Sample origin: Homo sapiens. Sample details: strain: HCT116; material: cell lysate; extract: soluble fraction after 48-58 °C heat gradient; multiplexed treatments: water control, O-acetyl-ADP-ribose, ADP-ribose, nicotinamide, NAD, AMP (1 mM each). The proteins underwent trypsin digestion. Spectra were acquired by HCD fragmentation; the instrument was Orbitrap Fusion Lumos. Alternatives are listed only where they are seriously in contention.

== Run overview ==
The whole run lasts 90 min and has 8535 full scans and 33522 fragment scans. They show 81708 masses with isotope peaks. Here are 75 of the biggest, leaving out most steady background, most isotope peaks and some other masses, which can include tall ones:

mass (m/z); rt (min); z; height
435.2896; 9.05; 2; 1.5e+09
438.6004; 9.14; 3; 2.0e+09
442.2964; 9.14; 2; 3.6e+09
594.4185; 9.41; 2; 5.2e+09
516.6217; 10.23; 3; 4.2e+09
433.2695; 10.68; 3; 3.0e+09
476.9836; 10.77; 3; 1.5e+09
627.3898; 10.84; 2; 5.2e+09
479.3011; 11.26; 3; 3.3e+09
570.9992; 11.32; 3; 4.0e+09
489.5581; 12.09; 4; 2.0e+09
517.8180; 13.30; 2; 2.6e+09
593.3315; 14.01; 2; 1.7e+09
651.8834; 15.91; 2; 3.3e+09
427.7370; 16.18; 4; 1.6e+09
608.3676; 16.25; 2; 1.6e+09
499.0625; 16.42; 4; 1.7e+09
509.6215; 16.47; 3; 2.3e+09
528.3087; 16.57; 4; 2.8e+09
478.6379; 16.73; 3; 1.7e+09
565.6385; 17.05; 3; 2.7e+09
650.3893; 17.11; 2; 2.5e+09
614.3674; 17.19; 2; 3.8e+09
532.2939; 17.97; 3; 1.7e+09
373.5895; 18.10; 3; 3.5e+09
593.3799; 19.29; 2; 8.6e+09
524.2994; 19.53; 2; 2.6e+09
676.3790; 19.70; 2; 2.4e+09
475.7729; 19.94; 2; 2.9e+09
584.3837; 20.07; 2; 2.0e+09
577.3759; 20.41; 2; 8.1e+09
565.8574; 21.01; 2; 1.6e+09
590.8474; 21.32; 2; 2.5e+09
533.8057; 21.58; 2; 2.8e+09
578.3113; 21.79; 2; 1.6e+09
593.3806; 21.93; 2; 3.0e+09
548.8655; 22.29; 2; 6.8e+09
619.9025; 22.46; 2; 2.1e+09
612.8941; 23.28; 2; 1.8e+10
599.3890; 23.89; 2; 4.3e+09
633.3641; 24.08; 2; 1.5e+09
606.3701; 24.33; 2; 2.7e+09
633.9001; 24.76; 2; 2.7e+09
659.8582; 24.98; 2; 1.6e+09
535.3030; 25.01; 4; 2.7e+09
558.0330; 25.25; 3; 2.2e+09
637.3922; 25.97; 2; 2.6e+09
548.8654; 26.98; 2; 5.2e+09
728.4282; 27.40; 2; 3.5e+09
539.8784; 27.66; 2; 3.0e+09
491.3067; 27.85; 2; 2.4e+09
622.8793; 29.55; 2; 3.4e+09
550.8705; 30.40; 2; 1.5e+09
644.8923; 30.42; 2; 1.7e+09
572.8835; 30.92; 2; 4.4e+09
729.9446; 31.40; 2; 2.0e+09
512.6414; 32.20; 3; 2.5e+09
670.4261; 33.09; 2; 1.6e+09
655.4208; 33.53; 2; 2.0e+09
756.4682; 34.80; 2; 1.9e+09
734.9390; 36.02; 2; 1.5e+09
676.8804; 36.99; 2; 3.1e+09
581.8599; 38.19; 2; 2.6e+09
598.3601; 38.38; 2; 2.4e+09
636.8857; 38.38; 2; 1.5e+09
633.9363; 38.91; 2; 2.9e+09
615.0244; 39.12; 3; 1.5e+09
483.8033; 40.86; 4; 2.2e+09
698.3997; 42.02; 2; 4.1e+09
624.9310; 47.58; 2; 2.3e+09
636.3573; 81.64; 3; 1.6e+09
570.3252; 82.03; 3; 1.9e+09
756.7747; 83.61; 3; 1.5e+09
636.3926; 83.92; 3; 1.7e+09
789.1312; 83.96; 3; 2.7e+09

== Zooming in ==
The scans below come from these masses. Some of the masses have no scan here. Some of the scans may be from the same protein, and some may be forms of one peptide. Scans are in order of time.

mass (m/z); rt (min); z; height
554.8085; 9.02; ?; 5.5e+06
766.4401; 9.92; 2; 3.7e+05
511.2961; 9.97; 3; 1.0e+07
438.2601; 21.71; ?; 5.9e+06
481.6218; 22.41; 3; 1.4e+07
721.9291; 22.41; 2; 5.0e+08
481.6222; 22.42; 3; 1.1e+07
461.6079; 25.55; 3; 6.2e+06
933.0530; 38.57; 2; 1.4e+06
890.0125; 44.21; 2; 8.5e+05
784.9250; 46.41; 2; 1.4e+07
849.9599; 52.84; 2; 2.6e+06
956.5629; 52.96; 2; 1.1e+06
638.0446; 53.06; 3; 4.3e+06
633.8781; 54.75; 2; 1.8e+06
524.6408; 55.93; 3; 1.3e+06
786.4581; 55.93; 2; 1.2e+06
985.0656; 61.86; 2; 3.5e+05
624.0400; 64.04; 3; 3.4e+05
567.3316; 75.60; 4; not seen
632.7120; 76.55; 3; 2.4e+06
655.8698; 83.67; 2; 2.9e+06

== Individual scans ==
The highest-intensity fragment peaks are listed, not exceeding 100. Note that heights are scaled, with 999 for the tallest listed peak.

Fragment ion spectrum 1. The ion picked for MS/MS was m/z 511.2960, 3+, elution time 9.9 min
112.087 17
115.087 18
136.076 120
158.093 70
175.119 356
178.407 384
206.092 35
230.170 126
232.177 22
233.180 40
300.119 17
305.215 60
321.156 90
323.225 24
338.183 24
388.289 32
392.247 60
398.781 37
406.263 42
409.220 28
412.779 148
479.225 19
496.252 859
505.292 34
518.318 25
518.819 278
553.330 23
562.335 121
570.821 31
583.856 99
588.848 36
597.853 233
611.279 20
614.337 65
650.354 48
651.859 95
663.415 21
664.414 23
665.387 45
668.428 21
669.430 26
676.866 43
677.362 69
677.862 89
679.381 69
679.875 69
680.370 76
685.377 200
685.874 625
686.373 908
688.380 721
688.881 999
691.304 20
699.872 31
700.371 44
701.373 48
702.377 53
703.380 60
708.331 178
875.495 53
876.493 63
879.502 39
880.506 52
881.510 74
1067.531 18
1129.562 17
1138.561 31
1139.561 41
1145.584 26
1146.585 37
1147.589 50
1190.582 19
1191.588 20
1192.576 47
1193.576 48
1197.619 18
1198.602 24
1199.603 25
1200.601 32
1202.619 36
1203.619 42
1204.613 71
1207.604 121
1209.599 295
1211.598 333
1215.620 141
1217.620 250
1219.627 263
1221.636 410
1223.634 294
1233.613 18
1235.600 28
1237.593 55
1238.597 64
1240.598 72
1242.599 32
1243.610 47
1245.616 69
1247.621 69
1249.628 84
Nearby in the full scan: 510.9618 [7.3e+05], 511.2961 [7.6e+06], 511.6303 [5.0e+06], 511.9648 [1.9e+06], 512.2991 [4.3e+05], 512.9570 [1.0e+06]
Ranked matches:
1) [TMTpro]-SK[TMTpro]PDSAYR, probability 0.99
Assignments: imm R-NH3 (112.087) | imm Y (136.076) | y1-NH3 (158.093) | y1 (175.119) | int(PDS) (300.119) | whole tag (305.215) | y2-NH3 (321.156) | y2 (338.183) | b1 (392.247) | y3 (409.220) | b2(2+) (412.779) | y4-NH3 (479.225) | y4 (496.252) | precursor-H2O(3+) (505.292) | b4(2+) (518.819) | b5-H2O(2+) (553.330) | b5(2+) (562.335) | y7(2+) (570.821) | b6-H2O(2+) (588.848) | b6(2+) (597.853) | y5 (611.279) | b7(2+) (679.381) | y6-NH3 (691.304) | y6 (708.331)

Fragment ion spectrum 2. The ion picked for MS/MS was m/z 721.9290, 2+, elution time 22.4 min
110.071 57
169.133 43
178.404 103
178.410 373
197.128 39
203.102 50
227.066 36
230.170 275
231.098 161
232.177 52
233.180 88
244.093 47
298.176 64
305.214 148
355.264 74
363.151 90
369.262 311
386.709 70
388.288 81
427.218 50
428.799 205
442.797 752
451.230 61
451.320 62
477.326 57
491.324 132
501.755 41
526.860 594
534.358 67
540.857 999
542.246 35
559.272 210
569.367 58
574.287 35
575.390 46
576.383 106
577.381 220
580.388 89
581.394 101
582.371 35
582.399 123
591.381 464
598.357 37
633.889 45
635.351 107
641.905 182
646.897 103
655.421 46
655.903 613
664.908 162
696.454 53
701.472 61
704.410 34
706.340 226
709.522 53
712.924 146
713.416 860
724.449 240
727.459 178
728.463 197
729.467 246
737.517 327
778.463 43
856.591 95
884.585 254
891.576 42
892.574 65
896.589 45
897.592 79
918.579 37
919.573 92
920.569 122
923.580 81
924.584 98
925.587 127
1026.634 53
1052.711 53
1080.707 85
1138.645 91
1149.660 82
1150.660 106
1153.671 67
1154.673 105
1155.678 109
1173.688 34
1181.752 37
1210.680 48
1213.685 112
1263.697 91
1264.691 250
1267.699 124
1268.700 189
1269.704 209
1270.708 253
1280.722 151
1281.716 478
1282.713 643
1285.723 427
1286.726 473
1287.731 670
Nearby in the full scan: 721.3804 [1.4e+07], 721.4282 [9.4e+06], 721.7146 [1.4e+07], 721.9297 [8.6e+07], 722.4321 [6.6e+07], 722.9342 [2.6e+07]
Ranked matches:
1) [TMTpro]-K[TMTpro]FPVTEN, probability 0.90
Assignments: y2-H2O (244.093) | int(PVT) (298.176) | whole tag (305.214) | y3 (363.151) | int(PVTE) (427.218) | b4(2+) (540.857) | y5-NH3 (542.246) | y5 (559.272) | b5-H2O(2+) (582.371) | b5(2+) (591.381) | b6-H2O(2+) (646.897) | b6(2+) (655.903) | y6 (706.340) | a1 (709.522) | precursor-H2O(2+) (712.924) | precursor-NH3(2+) (713.416) | b1 (737.517) | a2 (856.591) | b2 (884.585) | a4 (1052.711) | b4 (1080.707) | b5 (1181.752)

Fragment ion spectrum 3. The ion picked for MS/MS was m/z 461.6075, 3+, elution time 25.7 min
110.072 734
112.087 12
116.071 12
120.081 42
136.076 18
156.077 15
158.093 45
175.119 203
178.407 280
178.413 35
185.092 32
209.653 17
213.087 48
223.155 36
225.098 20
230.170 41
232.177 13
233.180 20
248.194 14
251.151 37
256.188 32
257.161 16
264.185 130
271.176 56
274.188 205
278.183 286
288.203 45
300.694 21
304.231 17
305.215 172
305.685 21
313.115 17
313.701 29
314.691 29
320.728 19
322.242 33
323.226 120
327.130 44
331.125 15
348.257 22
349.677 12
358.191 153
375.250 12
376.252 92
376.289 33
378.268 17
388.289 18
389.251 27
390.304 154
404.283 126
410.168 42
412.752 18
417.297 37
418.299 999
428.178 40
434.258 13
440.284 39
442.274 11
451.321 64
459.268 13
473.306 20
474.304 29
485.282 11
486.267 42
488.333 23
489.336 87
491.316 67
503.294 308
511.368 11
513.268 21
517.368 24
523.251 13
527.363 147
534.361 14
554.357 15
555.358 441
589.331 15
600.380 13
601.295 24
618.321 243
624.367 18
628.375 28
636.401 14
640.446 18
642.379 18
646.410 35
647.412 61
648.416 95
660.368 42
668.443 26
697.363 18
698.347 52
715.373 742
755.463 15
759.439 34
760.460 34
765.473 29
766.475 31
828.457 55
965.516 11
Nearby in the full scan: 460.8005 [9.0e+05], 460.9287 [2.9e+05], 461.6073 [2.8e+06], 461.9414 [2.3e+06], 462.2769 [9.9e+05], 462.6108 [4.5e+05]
Ranked matches:
1) [TMTpro]-LHLPDNTLR, probability 0.99
Assignments: imm H (110.072) | imm R-NH3 (112.087) | y1-NH3 (158.093) | y1 (175.119) | int(PD-CO) (185.092) | int(PD) (213.087) | int(HL-CO) (223.155) | int(HL) (251.151) | y2-NH3 (271.176) | b2(2+) (278.183) | y2 (288.203) | whole tag (305.215) | int(DNT-H2O) (313.115) | int(PDN) (327.130) | int(DNT) (331.125) | y6-NH3(2+) (349.677) | y6(2+) (358.191) | y3 (389.251) | a1 (390.304) | b1 (418.299) | int(PDNT) (428.178) | y4-H2O (485.282) | y4-NH3 (486.267) | y4 (503.294) | a2 (527.363) | b2 (555.358) | y5-NH3 (601.295) | y5 (618.321) | a3 (640.446) | b3 (668.443) | y6-H2O (697.363) | y6-NH3 (698.347) | y6 (715.373) | y7 (828.457) | y8 (965.516)

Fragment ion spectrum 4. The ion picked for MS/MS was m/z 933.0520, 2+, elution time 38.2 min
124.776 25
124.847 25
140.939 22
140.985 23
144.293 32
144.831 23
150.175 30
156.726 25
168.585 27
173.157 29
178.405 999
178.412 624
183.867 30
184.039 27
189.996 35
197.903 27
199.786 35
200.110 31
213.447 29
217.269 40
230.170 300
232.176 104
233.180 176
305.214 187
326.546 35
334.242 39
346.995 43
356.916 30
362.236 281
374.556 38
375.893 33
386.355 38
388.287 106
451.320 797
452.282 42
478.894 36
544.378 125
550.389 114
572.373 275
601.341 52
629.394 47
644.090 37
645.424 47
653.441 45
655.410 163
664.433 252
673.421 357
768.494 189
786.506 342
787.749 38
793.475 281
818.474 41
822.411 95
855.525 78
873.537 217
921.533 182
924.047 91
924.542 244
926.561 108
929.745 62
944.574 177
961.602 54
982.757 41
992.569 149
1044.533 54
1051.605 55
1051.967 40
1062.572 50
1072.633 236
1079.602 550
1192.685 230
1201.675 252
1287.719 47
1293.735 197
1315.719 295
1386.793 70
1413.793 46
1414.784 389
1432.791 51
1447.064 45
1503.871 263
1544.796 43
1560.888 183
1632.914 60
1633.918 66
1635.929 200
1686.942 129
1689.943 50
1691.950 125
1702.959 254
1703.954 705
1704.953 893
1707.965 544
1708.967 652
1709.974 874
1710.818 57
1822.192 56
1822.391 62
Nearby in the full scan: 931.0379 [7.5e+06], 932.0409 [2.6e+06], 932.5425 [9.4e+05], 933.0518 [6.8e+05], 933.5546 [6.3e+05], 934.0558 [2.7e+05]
Ranked matches:
1) [TMTpro]-GPLTISAQENVK[TMTpro], probability 0.99
Assignments: whole tag (305.214) | a1 (334.242) | b1 (362.236) | y1 (451.320) | a3 (544.378) | y2 (550.389) | b3 (572.373) | a4 (645.424) | b4-H2O (655.410) | y3 (664.433) | b4 (673.421) | b5-H2O (768.494) | b5 (786.506) | y4 (793.475) | b6-H2O (855.525) | b6 (873.537) | y5 (921.533) | precursor-H2O(2+) (924.047) | precursor-NH3(2+) (924.542) | b7-H2O (926.561) | b7 (944.574) | y6 (992.569) | y7-NH3 (1062.572) | b8 (1072.633) | y7 (1079.602) | y8 (1192.685) | b9 (1201.675) | a10 (1287.719) | y9 (1293.735) | b10 (1315.719) | a11 (1386.793) | b11 (1414.784) | y11 (1503.871)

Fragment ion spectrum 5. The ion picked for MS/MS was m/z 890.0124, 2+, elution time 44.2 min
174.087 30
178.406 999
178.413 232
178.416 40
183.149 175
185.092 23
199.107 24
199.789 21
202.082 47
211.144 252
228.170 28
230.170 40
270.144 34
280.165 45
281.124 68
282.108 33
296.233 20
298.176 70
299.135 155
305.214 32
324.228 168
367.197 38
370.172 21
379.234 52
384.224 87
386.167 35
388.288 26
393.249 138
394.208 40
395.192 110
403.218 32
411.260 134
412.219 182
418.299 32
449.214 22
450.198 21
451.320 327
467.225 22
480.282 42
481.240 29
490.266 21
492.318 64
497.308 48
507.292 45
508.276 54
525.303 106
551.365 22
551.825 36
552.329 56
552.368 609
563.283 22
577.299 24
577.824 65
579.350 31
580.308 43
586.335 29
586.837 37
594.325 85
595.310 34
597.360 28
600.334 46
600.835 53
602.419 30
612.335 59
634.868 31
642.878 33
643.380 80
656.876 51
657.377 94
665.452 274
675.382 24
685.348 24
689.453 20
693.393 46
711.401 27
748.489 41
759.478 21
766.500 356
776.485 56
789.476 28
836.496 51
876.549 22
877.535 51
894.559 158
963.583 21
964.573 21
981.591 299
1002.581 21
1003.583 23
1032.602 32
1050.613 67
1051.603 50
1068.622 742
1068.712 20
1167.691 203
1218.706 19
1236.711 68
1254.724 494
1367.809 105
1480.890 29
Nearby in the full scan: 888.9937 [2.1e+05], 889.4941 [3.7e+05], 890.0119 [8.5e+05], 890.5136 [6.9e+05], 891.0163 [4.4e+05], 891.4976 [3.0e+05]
Ranked matches:
1) NSPLLSVSSQTITK[TMTpro], probability 0.99
Assignments: a2 (174.087) | int(PL-CO) (183.149) | int(SP) (185.092) | b2 (202.082) | int(PL) (211.144) | int(SPL-H2O) (280.165) | b3-H2O (281.124) | b3-NH3 (282.108) | int(SPL) (298.176) | b3 (299.135) | whole tag (305.214) | int(PLL) (324.228) | a4 (384.224) | b4-H2O (394.208) | b4-NH3 (395.192) | int(SPLL) (411.260) | b4 (412.219) | y1 (451.320) | a5 (497.308) | b5-H2O (507.292) | b5-NH3 (508.276) | b5 (525.303) | y2 (552.368) | b6-H2O (594.325) | b6-NH3 (595.310) | int(PLLSVS) (597.360) | b6 (612.335) | y3 (665.452) | b7-H2O (693.393) | b7 (711.401) | y4-H2O (748.489) | y4 (766.500) | y12(2+) (789.476) | y5-H2O (876.549) | y5-NH3 (877.535) | y5 (894.559) | y6-H2O (963.583) | y6-NH3 (964.573) | y6 (981.591) | y7-H2O (1050.613) | y7-NH3 (1051.603) | y7 (1068.622) | y8 (1167.691) | y9-H2O (1236.711) | y9 (1254.724) | y10 (1367.809) | y11 (1480.890)

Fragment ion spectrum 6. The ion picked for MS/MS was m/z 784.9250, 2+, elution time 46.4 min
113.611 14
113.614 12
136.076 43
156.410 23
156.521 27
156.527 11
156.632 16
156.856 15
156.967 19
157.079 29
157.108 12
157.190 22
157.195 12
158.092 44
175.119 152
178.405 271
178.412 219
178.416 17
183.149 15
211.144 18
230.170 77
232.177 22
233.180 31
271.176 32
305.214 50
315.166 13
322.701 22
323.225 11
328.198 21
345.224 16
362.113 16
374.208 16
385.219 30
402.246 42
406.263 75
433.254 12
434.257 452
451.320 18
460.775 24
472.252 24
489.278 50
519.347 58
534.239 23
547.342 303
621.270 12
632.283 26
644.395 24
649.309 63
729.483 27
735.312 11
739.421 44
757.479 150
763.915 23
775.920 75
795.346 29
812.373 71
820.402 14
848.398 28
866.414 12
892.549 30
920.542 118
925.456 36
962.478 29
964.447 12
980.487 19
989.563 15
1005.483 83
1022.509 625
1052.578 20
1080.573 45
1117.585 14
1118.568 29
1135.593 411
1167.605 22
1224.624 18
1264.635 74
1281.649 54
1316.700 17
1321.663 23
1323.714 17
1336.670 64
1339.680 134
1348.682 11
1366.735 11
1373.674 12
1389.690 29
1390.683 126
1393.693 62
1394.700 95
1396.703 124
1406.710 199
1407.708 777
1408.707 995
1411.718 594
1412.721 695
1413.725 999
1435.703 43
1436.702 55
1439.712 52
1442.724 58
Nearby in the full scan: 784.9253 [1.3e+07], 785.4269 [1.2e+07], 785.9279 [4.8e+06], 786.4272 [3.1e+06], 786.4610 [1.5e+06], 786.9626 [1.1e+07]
Ranked matches:
1) [TMTpro]-ELPLYC[Carbamidomethyl]SGGLR, probability 0.99
Assignments: imm Y (136.076) | y1-H2O (157.108) | y1-NH3 (158.092) | y1 (175.119) | y2-NH3 (271.176) | whole tag (305.214) | int(SGGL) (315.166) | y3-NH3 (328.198) | y3 (345.224) | int(C[Carbamidomethyl]SGG) (362.113) | int(PLY) (374.208) | y4-NH3 (385.219) | y4 (402.246) | a1 (406.263) | b1 (434.257) | y5-NH3 (472.252) | y5 (489.278) | a2 (519.347) | int(PLYC[Carbamidomethyl]) (534.239) | b2 (547.342) | int(PLYC[Carbamidomethyl]S) (621.270) | y6-NH3 (632.283) | b3 (644.395) | y6 (649.309) | a4 (729.483) | b4 (757.479) | precursor-H2O(2+) (775.920) | y7-NH3 (795.346) | y7 (812.373) | a5 (892.549) | b5 (920.542) | y8 (925.456) | y9-NH3 (1005.483) | y9 (1022.509) | a6 (1052.578) | b6 (1080.573) | y10-H2O (1117.585) | y10-NH3 (1118.568) | y10 (1135.593) | b7 (1167.605) | b8 (1224.624) | b9 (1281.649)

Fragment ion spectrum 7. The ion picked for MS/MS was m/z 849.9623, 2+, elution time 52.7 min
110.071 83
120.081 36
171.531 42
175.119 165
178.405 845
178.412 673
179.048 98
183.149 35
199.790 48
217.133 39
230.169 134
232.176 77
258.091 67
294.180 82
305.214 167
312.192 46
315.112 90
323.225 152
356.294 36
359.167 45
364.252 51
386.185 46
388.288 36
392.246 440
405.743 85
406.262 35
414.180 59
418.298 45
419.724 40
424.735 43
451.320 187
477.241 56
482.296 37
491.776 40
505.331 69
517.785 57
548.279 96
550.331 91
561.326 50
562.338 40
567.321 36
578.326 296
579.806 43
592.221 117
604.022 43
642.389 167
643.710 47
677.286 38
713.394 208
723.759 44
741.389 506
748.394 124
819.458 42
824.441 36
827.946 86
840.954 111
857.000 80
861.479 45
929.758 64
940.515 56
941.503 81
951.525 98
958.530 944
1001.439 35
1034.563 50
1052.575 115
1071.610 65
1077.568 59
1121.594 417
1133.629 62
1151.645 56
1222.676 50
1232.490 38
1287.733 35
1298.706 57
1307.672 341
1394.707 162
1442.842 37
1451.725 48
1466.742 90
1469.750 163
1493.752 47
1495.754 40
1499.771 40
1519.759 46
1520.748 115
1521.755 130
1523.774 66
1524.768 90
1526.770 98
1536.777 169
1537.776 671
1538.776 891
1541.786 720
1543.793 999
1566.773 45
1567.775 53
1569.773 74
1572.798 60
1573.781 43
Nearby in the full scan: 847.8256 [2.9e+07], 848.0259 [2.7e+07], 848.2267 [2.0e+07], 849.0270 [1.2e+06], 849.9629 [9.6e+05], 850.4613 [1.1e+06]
Ranked matches:
1) [TMTpro]-SWYPITVATNSR, probability 0.99
Assignments: y1 (175.119) | int(PIT-H2O) (294.180) | whole tag (305.214) | int(PIT) (312.192) | y3-NH3 (359.167) | a1 (364.252) | b1 (392.246) | y4 (477.241) | int(PITVA) (482.296) | y5 (548.279) | a2 (550.331) | b2 (578.326) | a3 (713.394) | b3 (741.389) | y7 (748.394) | precursor-H2O(2+) (840.954) | y8 (861.479) | y9-H2O (940.515) | y9-NH3 (941.503) | b5 (951.525) | y9 (958.530) | b6-H2O (1034.563) | b6 (1052.575) | y10 (1121.594) | b7-H2O (1133.629) | b7 (1151.645) | b8 (1222.676) | y11 (1307.672)

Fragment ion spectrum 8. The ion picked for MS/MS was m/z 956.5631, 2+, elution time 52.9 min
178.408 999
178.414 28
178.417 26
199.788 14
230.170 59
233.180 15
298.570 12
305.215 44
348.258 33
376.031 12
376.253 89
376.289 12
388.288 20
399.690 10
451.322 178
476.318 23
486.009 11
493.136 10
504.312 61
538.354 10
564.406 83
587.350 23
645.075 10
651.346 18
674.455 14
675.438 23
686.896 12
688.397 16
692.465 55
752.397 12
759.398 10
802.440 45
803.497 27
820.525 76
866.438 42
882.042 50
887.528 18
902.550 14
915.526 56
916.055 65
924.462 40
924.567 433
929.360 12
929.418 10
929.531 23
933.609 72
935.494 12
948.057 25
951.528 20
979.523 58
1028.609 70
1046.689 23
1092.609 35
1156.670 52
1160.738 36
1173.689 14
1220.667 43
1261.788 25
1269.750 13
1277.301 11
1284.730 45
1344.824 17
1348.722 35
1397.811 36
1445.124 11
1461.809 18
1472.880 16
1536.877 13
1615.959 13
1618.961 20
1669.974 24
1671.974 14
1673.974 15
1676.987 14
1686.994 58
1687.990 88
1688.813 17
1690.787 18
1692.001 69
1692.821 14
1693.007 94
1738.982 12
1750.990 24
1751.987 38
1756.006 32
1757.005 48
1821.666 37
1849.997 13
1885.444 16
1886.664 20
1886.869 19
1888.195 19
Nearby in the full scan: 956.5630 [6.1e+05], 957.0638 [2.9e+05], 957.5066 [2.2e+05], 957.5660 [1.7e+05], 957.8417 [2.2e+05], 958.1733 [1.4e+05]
Ranked matches:
1) [TMTpro]-AQM[Oxidation]TNILQQIK[TMTpro], probability 0.99
Assignments: whole tag (305.215) | a1 (348.258) | b1 (376.253) | y1 (451.322) | a2 (476.318) | b2 (504.312) | y2 (564.406) | b3-CH4SO (587.350) | b3 (651.346) | y3-H2O (674.455) | y3-NH3 (675.438) | b4-CH4SO (688.397) | y3 (692.465) | b4 (752.397) | b5-CH4SO (802.440) | y4-NH3 (803.497) | y4 (820.525) | b5 (866.438) | b6-CH4SO (915.526) | precursor-CH4SO(2+) (924.567) | y5 (933.609) | precursor-NH3(2+) (948.057) | a6 (951.528) | b6 (979.523) | b7-CH4SO (1028.609) | y6 (1046.689) | b7 (1092.609) | b8-CH4SO (1156.670) | y7 (1160.738) | b8 (1220.667) | y8 (1261.788) | b9-CH4SO (1284.730) | y9-CH4SO (1344.824) | b9 (1348.722) | b10-CH4SO (1397.811) | b10 (1461.809) | y10-CH4SO (1472.880) | y10 (1536.877)

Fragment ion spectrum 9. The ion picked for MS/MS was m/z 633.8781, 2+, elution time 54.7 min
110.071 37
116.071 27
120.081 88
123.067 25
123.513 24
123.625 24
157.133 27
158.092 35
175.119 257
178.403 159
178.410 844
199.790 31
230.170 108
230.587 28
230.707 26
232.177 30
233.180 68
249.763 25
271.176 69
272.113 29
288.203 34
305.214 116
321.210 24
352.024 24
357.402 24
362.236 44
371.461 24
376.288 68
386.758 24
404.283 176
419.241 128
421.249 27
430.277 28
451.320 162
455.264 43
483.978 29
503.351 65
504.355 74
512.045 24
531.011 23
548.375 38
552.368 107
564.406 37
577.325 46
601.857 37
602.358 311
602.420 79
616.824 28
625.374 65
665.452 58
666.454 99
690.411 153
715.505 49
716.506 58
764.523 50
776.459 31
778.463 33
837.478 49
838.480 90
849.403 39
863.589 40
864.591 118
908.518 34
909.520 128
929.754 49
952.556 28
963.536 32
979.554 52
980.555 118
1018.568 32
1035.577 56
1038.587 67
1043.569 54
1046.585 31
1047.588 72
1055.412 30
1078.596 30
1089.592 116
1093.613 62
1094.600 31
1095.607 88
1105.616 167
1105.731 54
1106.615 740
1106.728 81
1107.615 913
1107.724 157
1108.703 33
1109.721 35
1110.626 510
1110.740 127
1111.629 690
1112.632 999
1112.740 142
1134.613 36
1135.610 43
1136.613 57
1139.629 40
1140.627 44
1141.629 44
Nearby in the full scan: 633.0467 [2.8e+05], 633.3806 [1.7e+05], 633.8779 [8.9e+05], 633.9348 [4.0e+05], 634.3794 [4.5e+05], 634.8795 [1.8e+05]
Ranked matches:
1) [TMTpro]-GQSLFAALR, probability 0.90
Assignments: imm F (120.081) | y1-NH3 (158.092) | y1 (175.119) | y2-NH3 (271.176) | y2 (288.203) | whole tag (305.214) | b1 (362.236) | y4 (430.277) | b3 (577.325) | b4 (690.411) | b5 (837.478) | b6 (908.518) | b7 (979.554)

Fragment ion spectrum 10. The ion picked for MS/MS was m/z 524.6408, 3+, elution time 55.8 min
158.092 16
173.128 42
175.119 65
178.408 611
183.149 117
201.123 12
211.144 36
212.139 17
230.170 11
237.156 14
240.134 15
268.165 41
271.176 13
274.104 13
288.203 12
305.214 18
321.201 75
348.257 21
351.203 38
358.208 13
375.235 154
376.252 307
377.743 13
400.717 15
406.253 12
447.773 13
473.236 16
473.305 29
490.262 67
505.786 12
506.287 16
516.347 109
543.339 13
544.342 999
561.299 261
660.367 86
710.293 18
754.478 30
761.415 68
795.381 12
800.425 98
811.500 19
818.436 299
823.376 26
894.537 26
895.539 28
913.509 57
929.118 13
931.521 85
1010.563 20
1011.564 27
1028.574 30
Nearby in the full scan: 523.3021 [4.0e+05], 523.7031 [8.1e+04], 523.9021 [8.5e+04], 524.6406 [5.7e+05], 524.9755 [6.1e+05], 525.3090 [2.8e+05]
Ranked matches:
1) [TMTpro]-APAPLGTVADSLR, probability 0.99
Assignments: y1-NH3 (158.092) | int(TV-CO) (173.128) | y1 (175.119) | int(PL-CO) (183.149) | int(TV) (201.123) | int(PL) (211.144) | int(PLG) (268.165) | y2-NH3 (271.176) | int(ADS) (274.104) | y2 (288.203) | whole tag (305.214) | a1 (348.257) | y3-NH3 (358.208) | y3 (375.235) | b1 (376.252) | y8-H2O(2+) (400.717) | y4-NH3 (473.236) | b2 (473.305) | y4 (490.262) | y10-H2O(2+) (505.786) | a3 (516.347) | b3 (544.342) | y5 (561.299) | y6 (660.367) | b5 (754.478) | y7 (761.415) | y8-H2O (800.425) | b6 (811.500) | y8 (818.436) | b7-H2O (894.537) | b7-H2O M+1 (895.539) | y9-H2O (913.509) | y9 (931.521) | y10-H2O (1010.563) | y10 (1028.574)

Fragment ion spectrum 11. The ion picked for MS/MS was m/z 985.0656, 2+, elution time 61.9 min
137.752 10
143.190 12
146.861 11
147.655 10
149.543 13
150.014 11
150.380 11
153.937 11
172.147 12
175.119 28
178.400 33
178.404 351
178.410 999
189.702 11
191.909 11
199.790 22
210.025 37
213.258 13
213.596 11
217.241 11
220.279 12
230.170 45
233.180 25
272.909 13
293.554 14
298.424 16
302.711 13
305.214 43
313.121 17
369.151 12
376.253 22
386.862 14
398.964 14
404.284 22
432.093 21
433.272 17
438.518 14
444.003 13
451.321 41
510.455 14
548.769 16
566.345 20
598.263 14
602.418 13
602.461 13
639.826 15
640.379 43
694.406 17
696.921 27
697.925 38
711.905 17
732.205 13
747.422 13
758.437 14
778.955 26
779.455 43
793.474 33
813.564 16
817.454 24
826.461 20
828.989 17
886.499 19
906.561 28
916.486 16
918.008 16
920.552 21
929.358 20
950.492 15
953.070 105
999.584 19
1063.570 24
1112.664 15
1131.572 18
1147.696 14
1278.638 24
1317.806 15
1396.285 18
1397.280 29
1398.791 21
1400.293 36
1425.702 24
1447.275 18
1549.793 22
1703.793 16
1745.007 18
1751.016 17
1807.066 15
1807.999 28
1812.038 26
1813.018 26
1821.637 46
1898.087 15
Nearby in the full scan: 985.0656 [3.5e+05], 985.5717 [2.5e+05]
Ranked matches:
1) [TMTpro]-AEM[Oxidation]GIQLIVQDK[TMTpro], probability 0.90
Assignments: whole tag (305.214) | b1 (376.253) | y1 (451.321) | y2 (566.345) | y3 (694.406) | b5-CH4SO (758.437) | y4 (793.474) | b6-CH4SO (886.499) | y5 (906.561) | b6 (950.492) | precursor-CH4SO(2+) (953.070) | b7-CH4SO (999.584) | b7 (1063.570) | b8-CH4SO (1112.664) | y7 (1147.696) | y9 (1317.806)

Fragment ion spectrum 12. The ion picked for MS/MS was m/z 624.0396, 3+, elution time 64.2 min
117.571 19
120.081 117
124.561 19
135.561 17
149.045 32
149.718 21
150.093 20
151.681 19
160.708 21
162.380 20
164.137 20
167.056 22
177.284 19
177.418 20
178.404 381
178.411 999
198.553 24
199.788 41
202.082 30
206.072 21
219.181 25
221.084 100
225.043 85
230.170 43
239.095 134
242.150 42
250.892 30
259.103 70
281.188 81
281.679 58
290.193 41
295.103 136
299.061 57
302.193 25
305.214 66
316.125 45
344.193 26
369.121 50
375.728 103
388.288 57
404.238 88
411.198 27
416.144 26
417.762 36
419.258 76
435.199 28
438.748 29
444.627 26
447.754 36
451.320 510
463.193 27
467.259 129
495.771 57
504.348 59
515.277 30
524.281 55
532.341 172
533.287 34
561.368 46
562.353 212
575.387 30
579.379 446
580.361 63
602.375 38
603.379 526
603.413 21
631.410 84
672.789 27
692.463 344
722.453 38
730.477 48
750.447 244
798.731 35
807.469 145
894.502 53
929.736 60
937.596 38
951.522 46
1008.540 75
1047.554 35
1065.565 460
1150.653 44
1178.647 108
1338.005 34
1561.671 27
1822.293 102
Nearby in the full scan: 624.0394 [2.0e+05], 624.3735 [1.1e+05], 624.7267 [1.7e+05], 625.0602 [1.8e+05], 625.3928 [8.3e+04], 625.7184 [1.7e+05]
Ranked matches:
1) [TMTpro]-NIAFGSGGGLLQK[TMTpro], probability 0.99
Assignments: imm F (120.081) | int(GSG) (202.082) | int(LQ) (242.150) | int(GSGG) (259.103) | y2-NH3(2+) (281.679) | y2(2+) (290.193) | whole tag (305.214) | b1 (419.258) | y1 (451.320) | a2 (504.348) | b2 (532.341) | y2-H2O (561.368) | y2-NH3 (562.353) | a3 (575.387) | y2 (579.379) | b3 (603.379) | y3 (692.463) | a4 (722.453) | b4 (750.447) | b5 (807.469) | b6 (894.502) | b7 (951.522) | b8 (1008.540) | b9-H2O (1047.554) | b9 (1065.565) | a10 (1150.653) | b10 (1178.647)

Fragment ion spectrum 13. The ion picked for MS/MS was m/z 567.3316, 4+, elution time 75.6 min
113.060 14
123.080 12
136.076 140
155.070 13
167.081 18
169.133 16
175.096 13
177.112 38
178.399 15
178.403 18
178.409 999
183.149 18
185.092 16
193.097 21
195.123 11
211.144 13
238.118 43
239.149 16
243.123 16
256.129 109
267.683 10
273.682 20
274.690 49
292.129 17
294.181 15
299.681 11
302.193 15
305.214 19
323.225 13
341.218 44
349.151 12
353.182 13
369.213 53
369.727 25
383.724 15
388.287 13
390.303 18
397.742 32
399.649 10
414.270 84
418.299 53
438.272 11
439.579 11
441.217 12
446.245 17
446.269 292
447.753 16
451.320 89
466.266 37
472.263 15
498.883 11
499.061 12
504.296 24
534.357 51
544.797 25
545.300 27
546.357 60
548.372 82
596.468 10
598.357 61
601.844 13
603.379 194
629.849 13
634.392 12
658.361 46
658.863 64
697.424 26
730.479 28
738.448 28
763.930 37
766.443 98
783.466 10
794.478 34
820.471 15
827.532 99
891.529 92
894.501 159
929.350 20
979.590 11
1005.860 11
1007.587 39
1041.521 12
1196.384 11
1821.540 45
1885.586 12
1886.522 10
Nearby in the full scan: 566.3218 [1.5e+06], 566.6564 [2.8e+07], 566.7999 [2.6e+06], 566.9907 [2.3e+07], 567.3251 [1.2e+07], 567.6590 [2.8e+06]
Ranked matches:
1) [TMTpro]-LQGYQLPSALPPVM[Oxidation]K[TMTpro], probability 0.99
Assignments: imm Y (136.076) | int(PSA-H2O) (238.118) | int(PSA) (256.129) | y2-CH4SO(2+) (267.683) | int(PPV) (294.181) | y2(2+) (299.681) | whole tag (305.214) | int(QGY) (349.151) | int(LPSA) (369.213) | a1 (390.303) | y4(2+) (397.742) | y5-CH4SO(2+) (414.270) | b1 (418.299) | int(PPVM[Oxidation]) (441.217) | y5(2+) (446.269) | y1 (451.320) | int(PSALP) (466.266) | y2-CH4SO (534.357) | b2 (546.357) | y2 (598.357) | b3 (603.379) | y3 (697.424) | y4-CH4SO (730.479) | a4 (738.448) | b4 (766.443) | y4 (794.478) | y5-CH4SO (827.532) | y5 (891.529) | b5 (894.501) | a6 (979.590) | b6 (1007.587)

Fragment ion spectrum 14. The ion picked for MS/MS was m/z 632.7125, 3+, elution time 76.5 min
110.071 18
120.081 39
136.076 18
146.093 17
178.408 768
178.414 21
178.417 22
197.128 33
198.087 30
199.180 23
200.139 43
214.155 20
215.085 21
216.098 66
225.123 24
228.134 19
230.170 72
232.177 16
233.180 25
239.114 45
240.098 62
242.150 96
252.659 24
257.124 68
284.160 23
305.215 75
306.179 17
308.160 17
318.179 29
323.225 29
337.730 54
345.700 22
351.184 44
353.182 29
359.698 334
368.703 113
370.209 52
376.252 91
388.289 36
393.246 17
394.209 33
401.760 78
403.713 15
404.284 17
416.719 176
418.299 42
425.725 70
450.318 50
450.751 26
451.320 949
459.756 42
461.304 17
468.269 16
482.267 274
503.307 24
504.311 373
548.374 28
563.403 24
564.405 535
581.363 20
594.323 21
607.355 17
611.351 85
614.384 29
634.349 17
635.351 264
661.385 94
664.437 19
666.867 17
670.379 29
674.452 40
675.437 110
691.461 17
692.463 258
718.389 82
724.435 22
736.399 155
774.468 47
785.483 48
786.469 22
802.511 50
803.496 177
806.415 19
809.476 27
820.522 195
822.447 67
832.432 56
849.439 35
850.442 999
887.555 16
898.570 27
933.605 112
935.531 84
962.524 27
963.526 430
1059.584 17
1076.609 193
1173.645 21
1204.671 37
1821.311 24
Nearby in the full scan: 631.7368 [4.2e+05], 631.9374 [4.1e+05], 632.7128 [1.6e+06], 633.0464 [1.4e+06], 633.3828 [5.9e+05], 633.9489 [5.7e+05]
Compared with scan 8, this peptide measures about 16.00 Da lighter. Shared peaks include scan 8's b1, b2, y1, y2, y3, y4 and y5. Moved by the same mass: that scan's b3 to 635.351, b4 to 736.399, b5 to 850.442, b6 to 963.526, b7 to 1076.609.
Ranked matches:
1) [TMTpro]-AQMTNILQQIK[TMTpro], probability 0.99
Assignments: int(TN-H2O) (198.087) | int(NI-CO) (200.139) | int(LQ-CO) (214.155) | int(TN) (216.098) | int(NI) (228.134) | int(LQ) (242.150) | int(QQ) (257.124) | whole tag (305.215) | int(LQQ) (370.209) | b1 (376.252) | y1 (451.320) | b2 (504.311) | y2 (564.405) | a3 (607.355) | b3 (635.351) | y3-H2O (674.452) | y3-NH3 (675.437) | y3 (692.463) | b4-H2O (718.389) | b4 (736.399) | y4-H2O (802.511) | y4-NH3 (803.496) | y4 (820.522) | a5 (822.447) | b5-H2O (832.432) | b5 (850.442) | y5 (933.605) | a6 (935.531) | b6 (963.526) | b7-NH3 (1059.584) | b7 (1076.609) | b8 (1204.671)

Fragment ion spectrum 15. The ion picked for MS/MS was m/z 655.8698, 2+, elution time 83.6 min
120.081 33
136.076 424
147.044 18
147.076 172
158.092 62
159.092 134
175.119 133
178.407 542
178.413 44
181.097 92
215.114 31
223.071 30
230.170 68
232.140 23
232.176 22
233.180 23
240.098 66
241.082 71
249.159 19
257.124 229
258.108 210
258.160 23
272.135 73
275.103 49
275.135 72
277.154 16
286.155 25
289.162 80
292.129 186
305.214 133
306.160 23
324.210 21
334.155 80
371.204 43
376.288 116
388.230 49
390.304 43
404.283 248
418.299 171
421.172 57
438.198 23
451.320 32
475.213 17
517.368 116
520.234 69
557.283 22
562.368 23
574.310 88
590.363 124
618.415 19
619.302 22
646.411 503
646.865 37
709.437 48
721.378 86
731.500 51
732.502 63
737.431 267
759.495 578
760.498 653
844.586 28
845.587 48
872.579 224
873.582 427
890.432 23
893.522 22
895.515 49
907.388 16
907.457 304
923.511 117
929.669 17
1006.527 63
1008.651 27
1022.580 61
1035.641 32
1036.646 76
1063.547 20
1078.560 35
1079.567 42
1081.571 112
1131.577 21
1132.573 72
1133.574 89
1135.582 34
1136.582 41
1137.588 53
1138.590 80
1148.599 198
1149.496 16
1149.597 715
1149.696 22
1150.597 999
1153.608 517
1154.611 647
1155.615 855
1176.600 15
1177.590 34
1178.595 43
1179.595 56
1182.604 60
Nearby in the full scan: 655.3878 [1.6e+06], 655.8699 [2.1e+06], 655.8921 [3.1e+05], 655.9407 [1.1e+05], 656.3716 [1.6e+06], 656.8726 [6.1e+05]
Ranked matches:
1) [TMTpro]-VWFWVGGR, probability 0.99
Assignments: imm F (120.081) | y1-NH3 (158.092) | imm W (159.092) | y1 (175.119) | y2-NH3 (215.114) | y2 (232.140) | y3-NH3 (272.135) | y3 (289.162) | whole tag (305.214) | y4-NH3 (371.204) | a1 (376.288) | y4 (388.230) | b1 (404.283) | y5-NH3 (557.283) | a2 (562.368) | y5 (574.310) | b2 (590.363) | precursor-H2O(2+) (646.865) | a3 (709.437) | y6 (721.378) | b3 (737.431) | y7-NH3 (890.432) | a4 (895.515) | y7 (907.457) | b4 (923.511) | b5 (1022.580)

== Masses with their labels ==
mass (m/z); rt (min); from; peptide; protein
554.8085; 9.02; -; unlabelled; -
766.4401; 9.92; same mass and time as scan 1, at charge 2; [TMTpro]-SK[TMTpro]PDSAYR; ACSL3
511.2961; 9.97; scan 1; [TMTpro]-SK[TMTpro]PDSAYR; ACSL3
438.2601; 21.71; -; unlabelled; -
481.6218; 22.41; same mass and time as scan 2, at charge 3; [TMTpro]-K[TMTpro]FPVTEN; NAMPT
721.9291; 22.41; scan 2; [TMTpro]-K[TMTpro]FPVTEN; NAMPT
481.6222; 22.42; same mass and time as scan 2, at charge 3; [TMTpro]-K[TMTpro]FPVTEN; NAMPT
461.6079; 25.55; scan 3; [TMTpro]-LHLPDNTLR; IL27RA
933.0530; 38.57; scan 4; [TMTpro]-GPLTISAQENVK[TMTpro]; ITSN1
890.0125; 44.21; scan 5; NSPLLSVSSQTITK[TMTpro]; RNF214
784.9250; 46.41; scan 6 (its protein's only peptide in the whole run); [TMTpro]-ELPLYC[Carbamidomethyl]SGGLR; BECN1 (rests on one peptide)
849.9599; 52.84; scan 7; [TMTpro]-SWYPITVATNSR; NAMPT
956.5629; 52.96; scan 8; [TMTpro]-AQM[Oxidation]TNILQQIK[TMTpro]; RNF214
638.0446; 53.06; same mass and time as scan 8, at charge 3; [TMTpro]-AQM[Oxidation]TNILQQIK[TMTpro]; RNF214
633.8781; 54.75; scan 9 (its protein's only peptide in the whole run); [TMTpro]-GQSLFAALR; FRMD8 (rests on one peptide)
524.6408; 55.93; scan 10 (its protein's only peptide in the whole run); [TMTpro]-APAPLGTVADSLR; SH2D3A (rests on one peptide)
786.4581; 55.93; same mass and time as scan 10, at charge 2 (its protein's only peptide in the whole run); [TMTpro]-APAPLGTVADSLR; SH2D3A (rests on one peptide)
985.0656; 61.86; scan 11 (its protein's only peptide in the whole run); [TMTpro]-AEM[Oxidation]GIQLIVQDK[TMTpro]; LAMP3 (rests on one peptide)
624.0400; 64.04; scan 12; [TMTpro]-NIAFGSGGGLLQK[TMTpro]; NAMPT
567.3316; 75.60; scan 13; [TMTpro]-LQGYQLPSALPPVM[Oxidation]K[TMTpro]; ITSN1
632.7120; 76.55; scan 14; [TMTpro]-AQMTNILQQIK[TMTpro]; RNF214
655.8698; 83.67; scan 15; [TMTpro]-VWFWVGGR; IL27RA

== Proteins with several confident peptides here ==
- Scans 2, 7 and 12: 3 peptides of Nicotinamide phosphoribosyltransferase (NAMPT, P43490). These scans cover residues 155-166, 331-337 and 377-389 of its 491 residues.
- Scans 3 and 15: 2 peptides of Interleukin-27 receptor subunit alpha (IL27RA, Q6UWB1). These scans cover residues 268-275 and 506-514 of its 636 residues.
- Scans 4 and 13: 2 peptides of Intersectin-1 (ITSN1, Q15811). These scans cover residues 89-103 and 730-741 of its 1721 residues.
- Scans 5, 8 and 14: 2 peptides of RING finger protein 214 (RNF214, Q8ND24). These scans cover residues 46-59 and 572-582 of its 703 residues.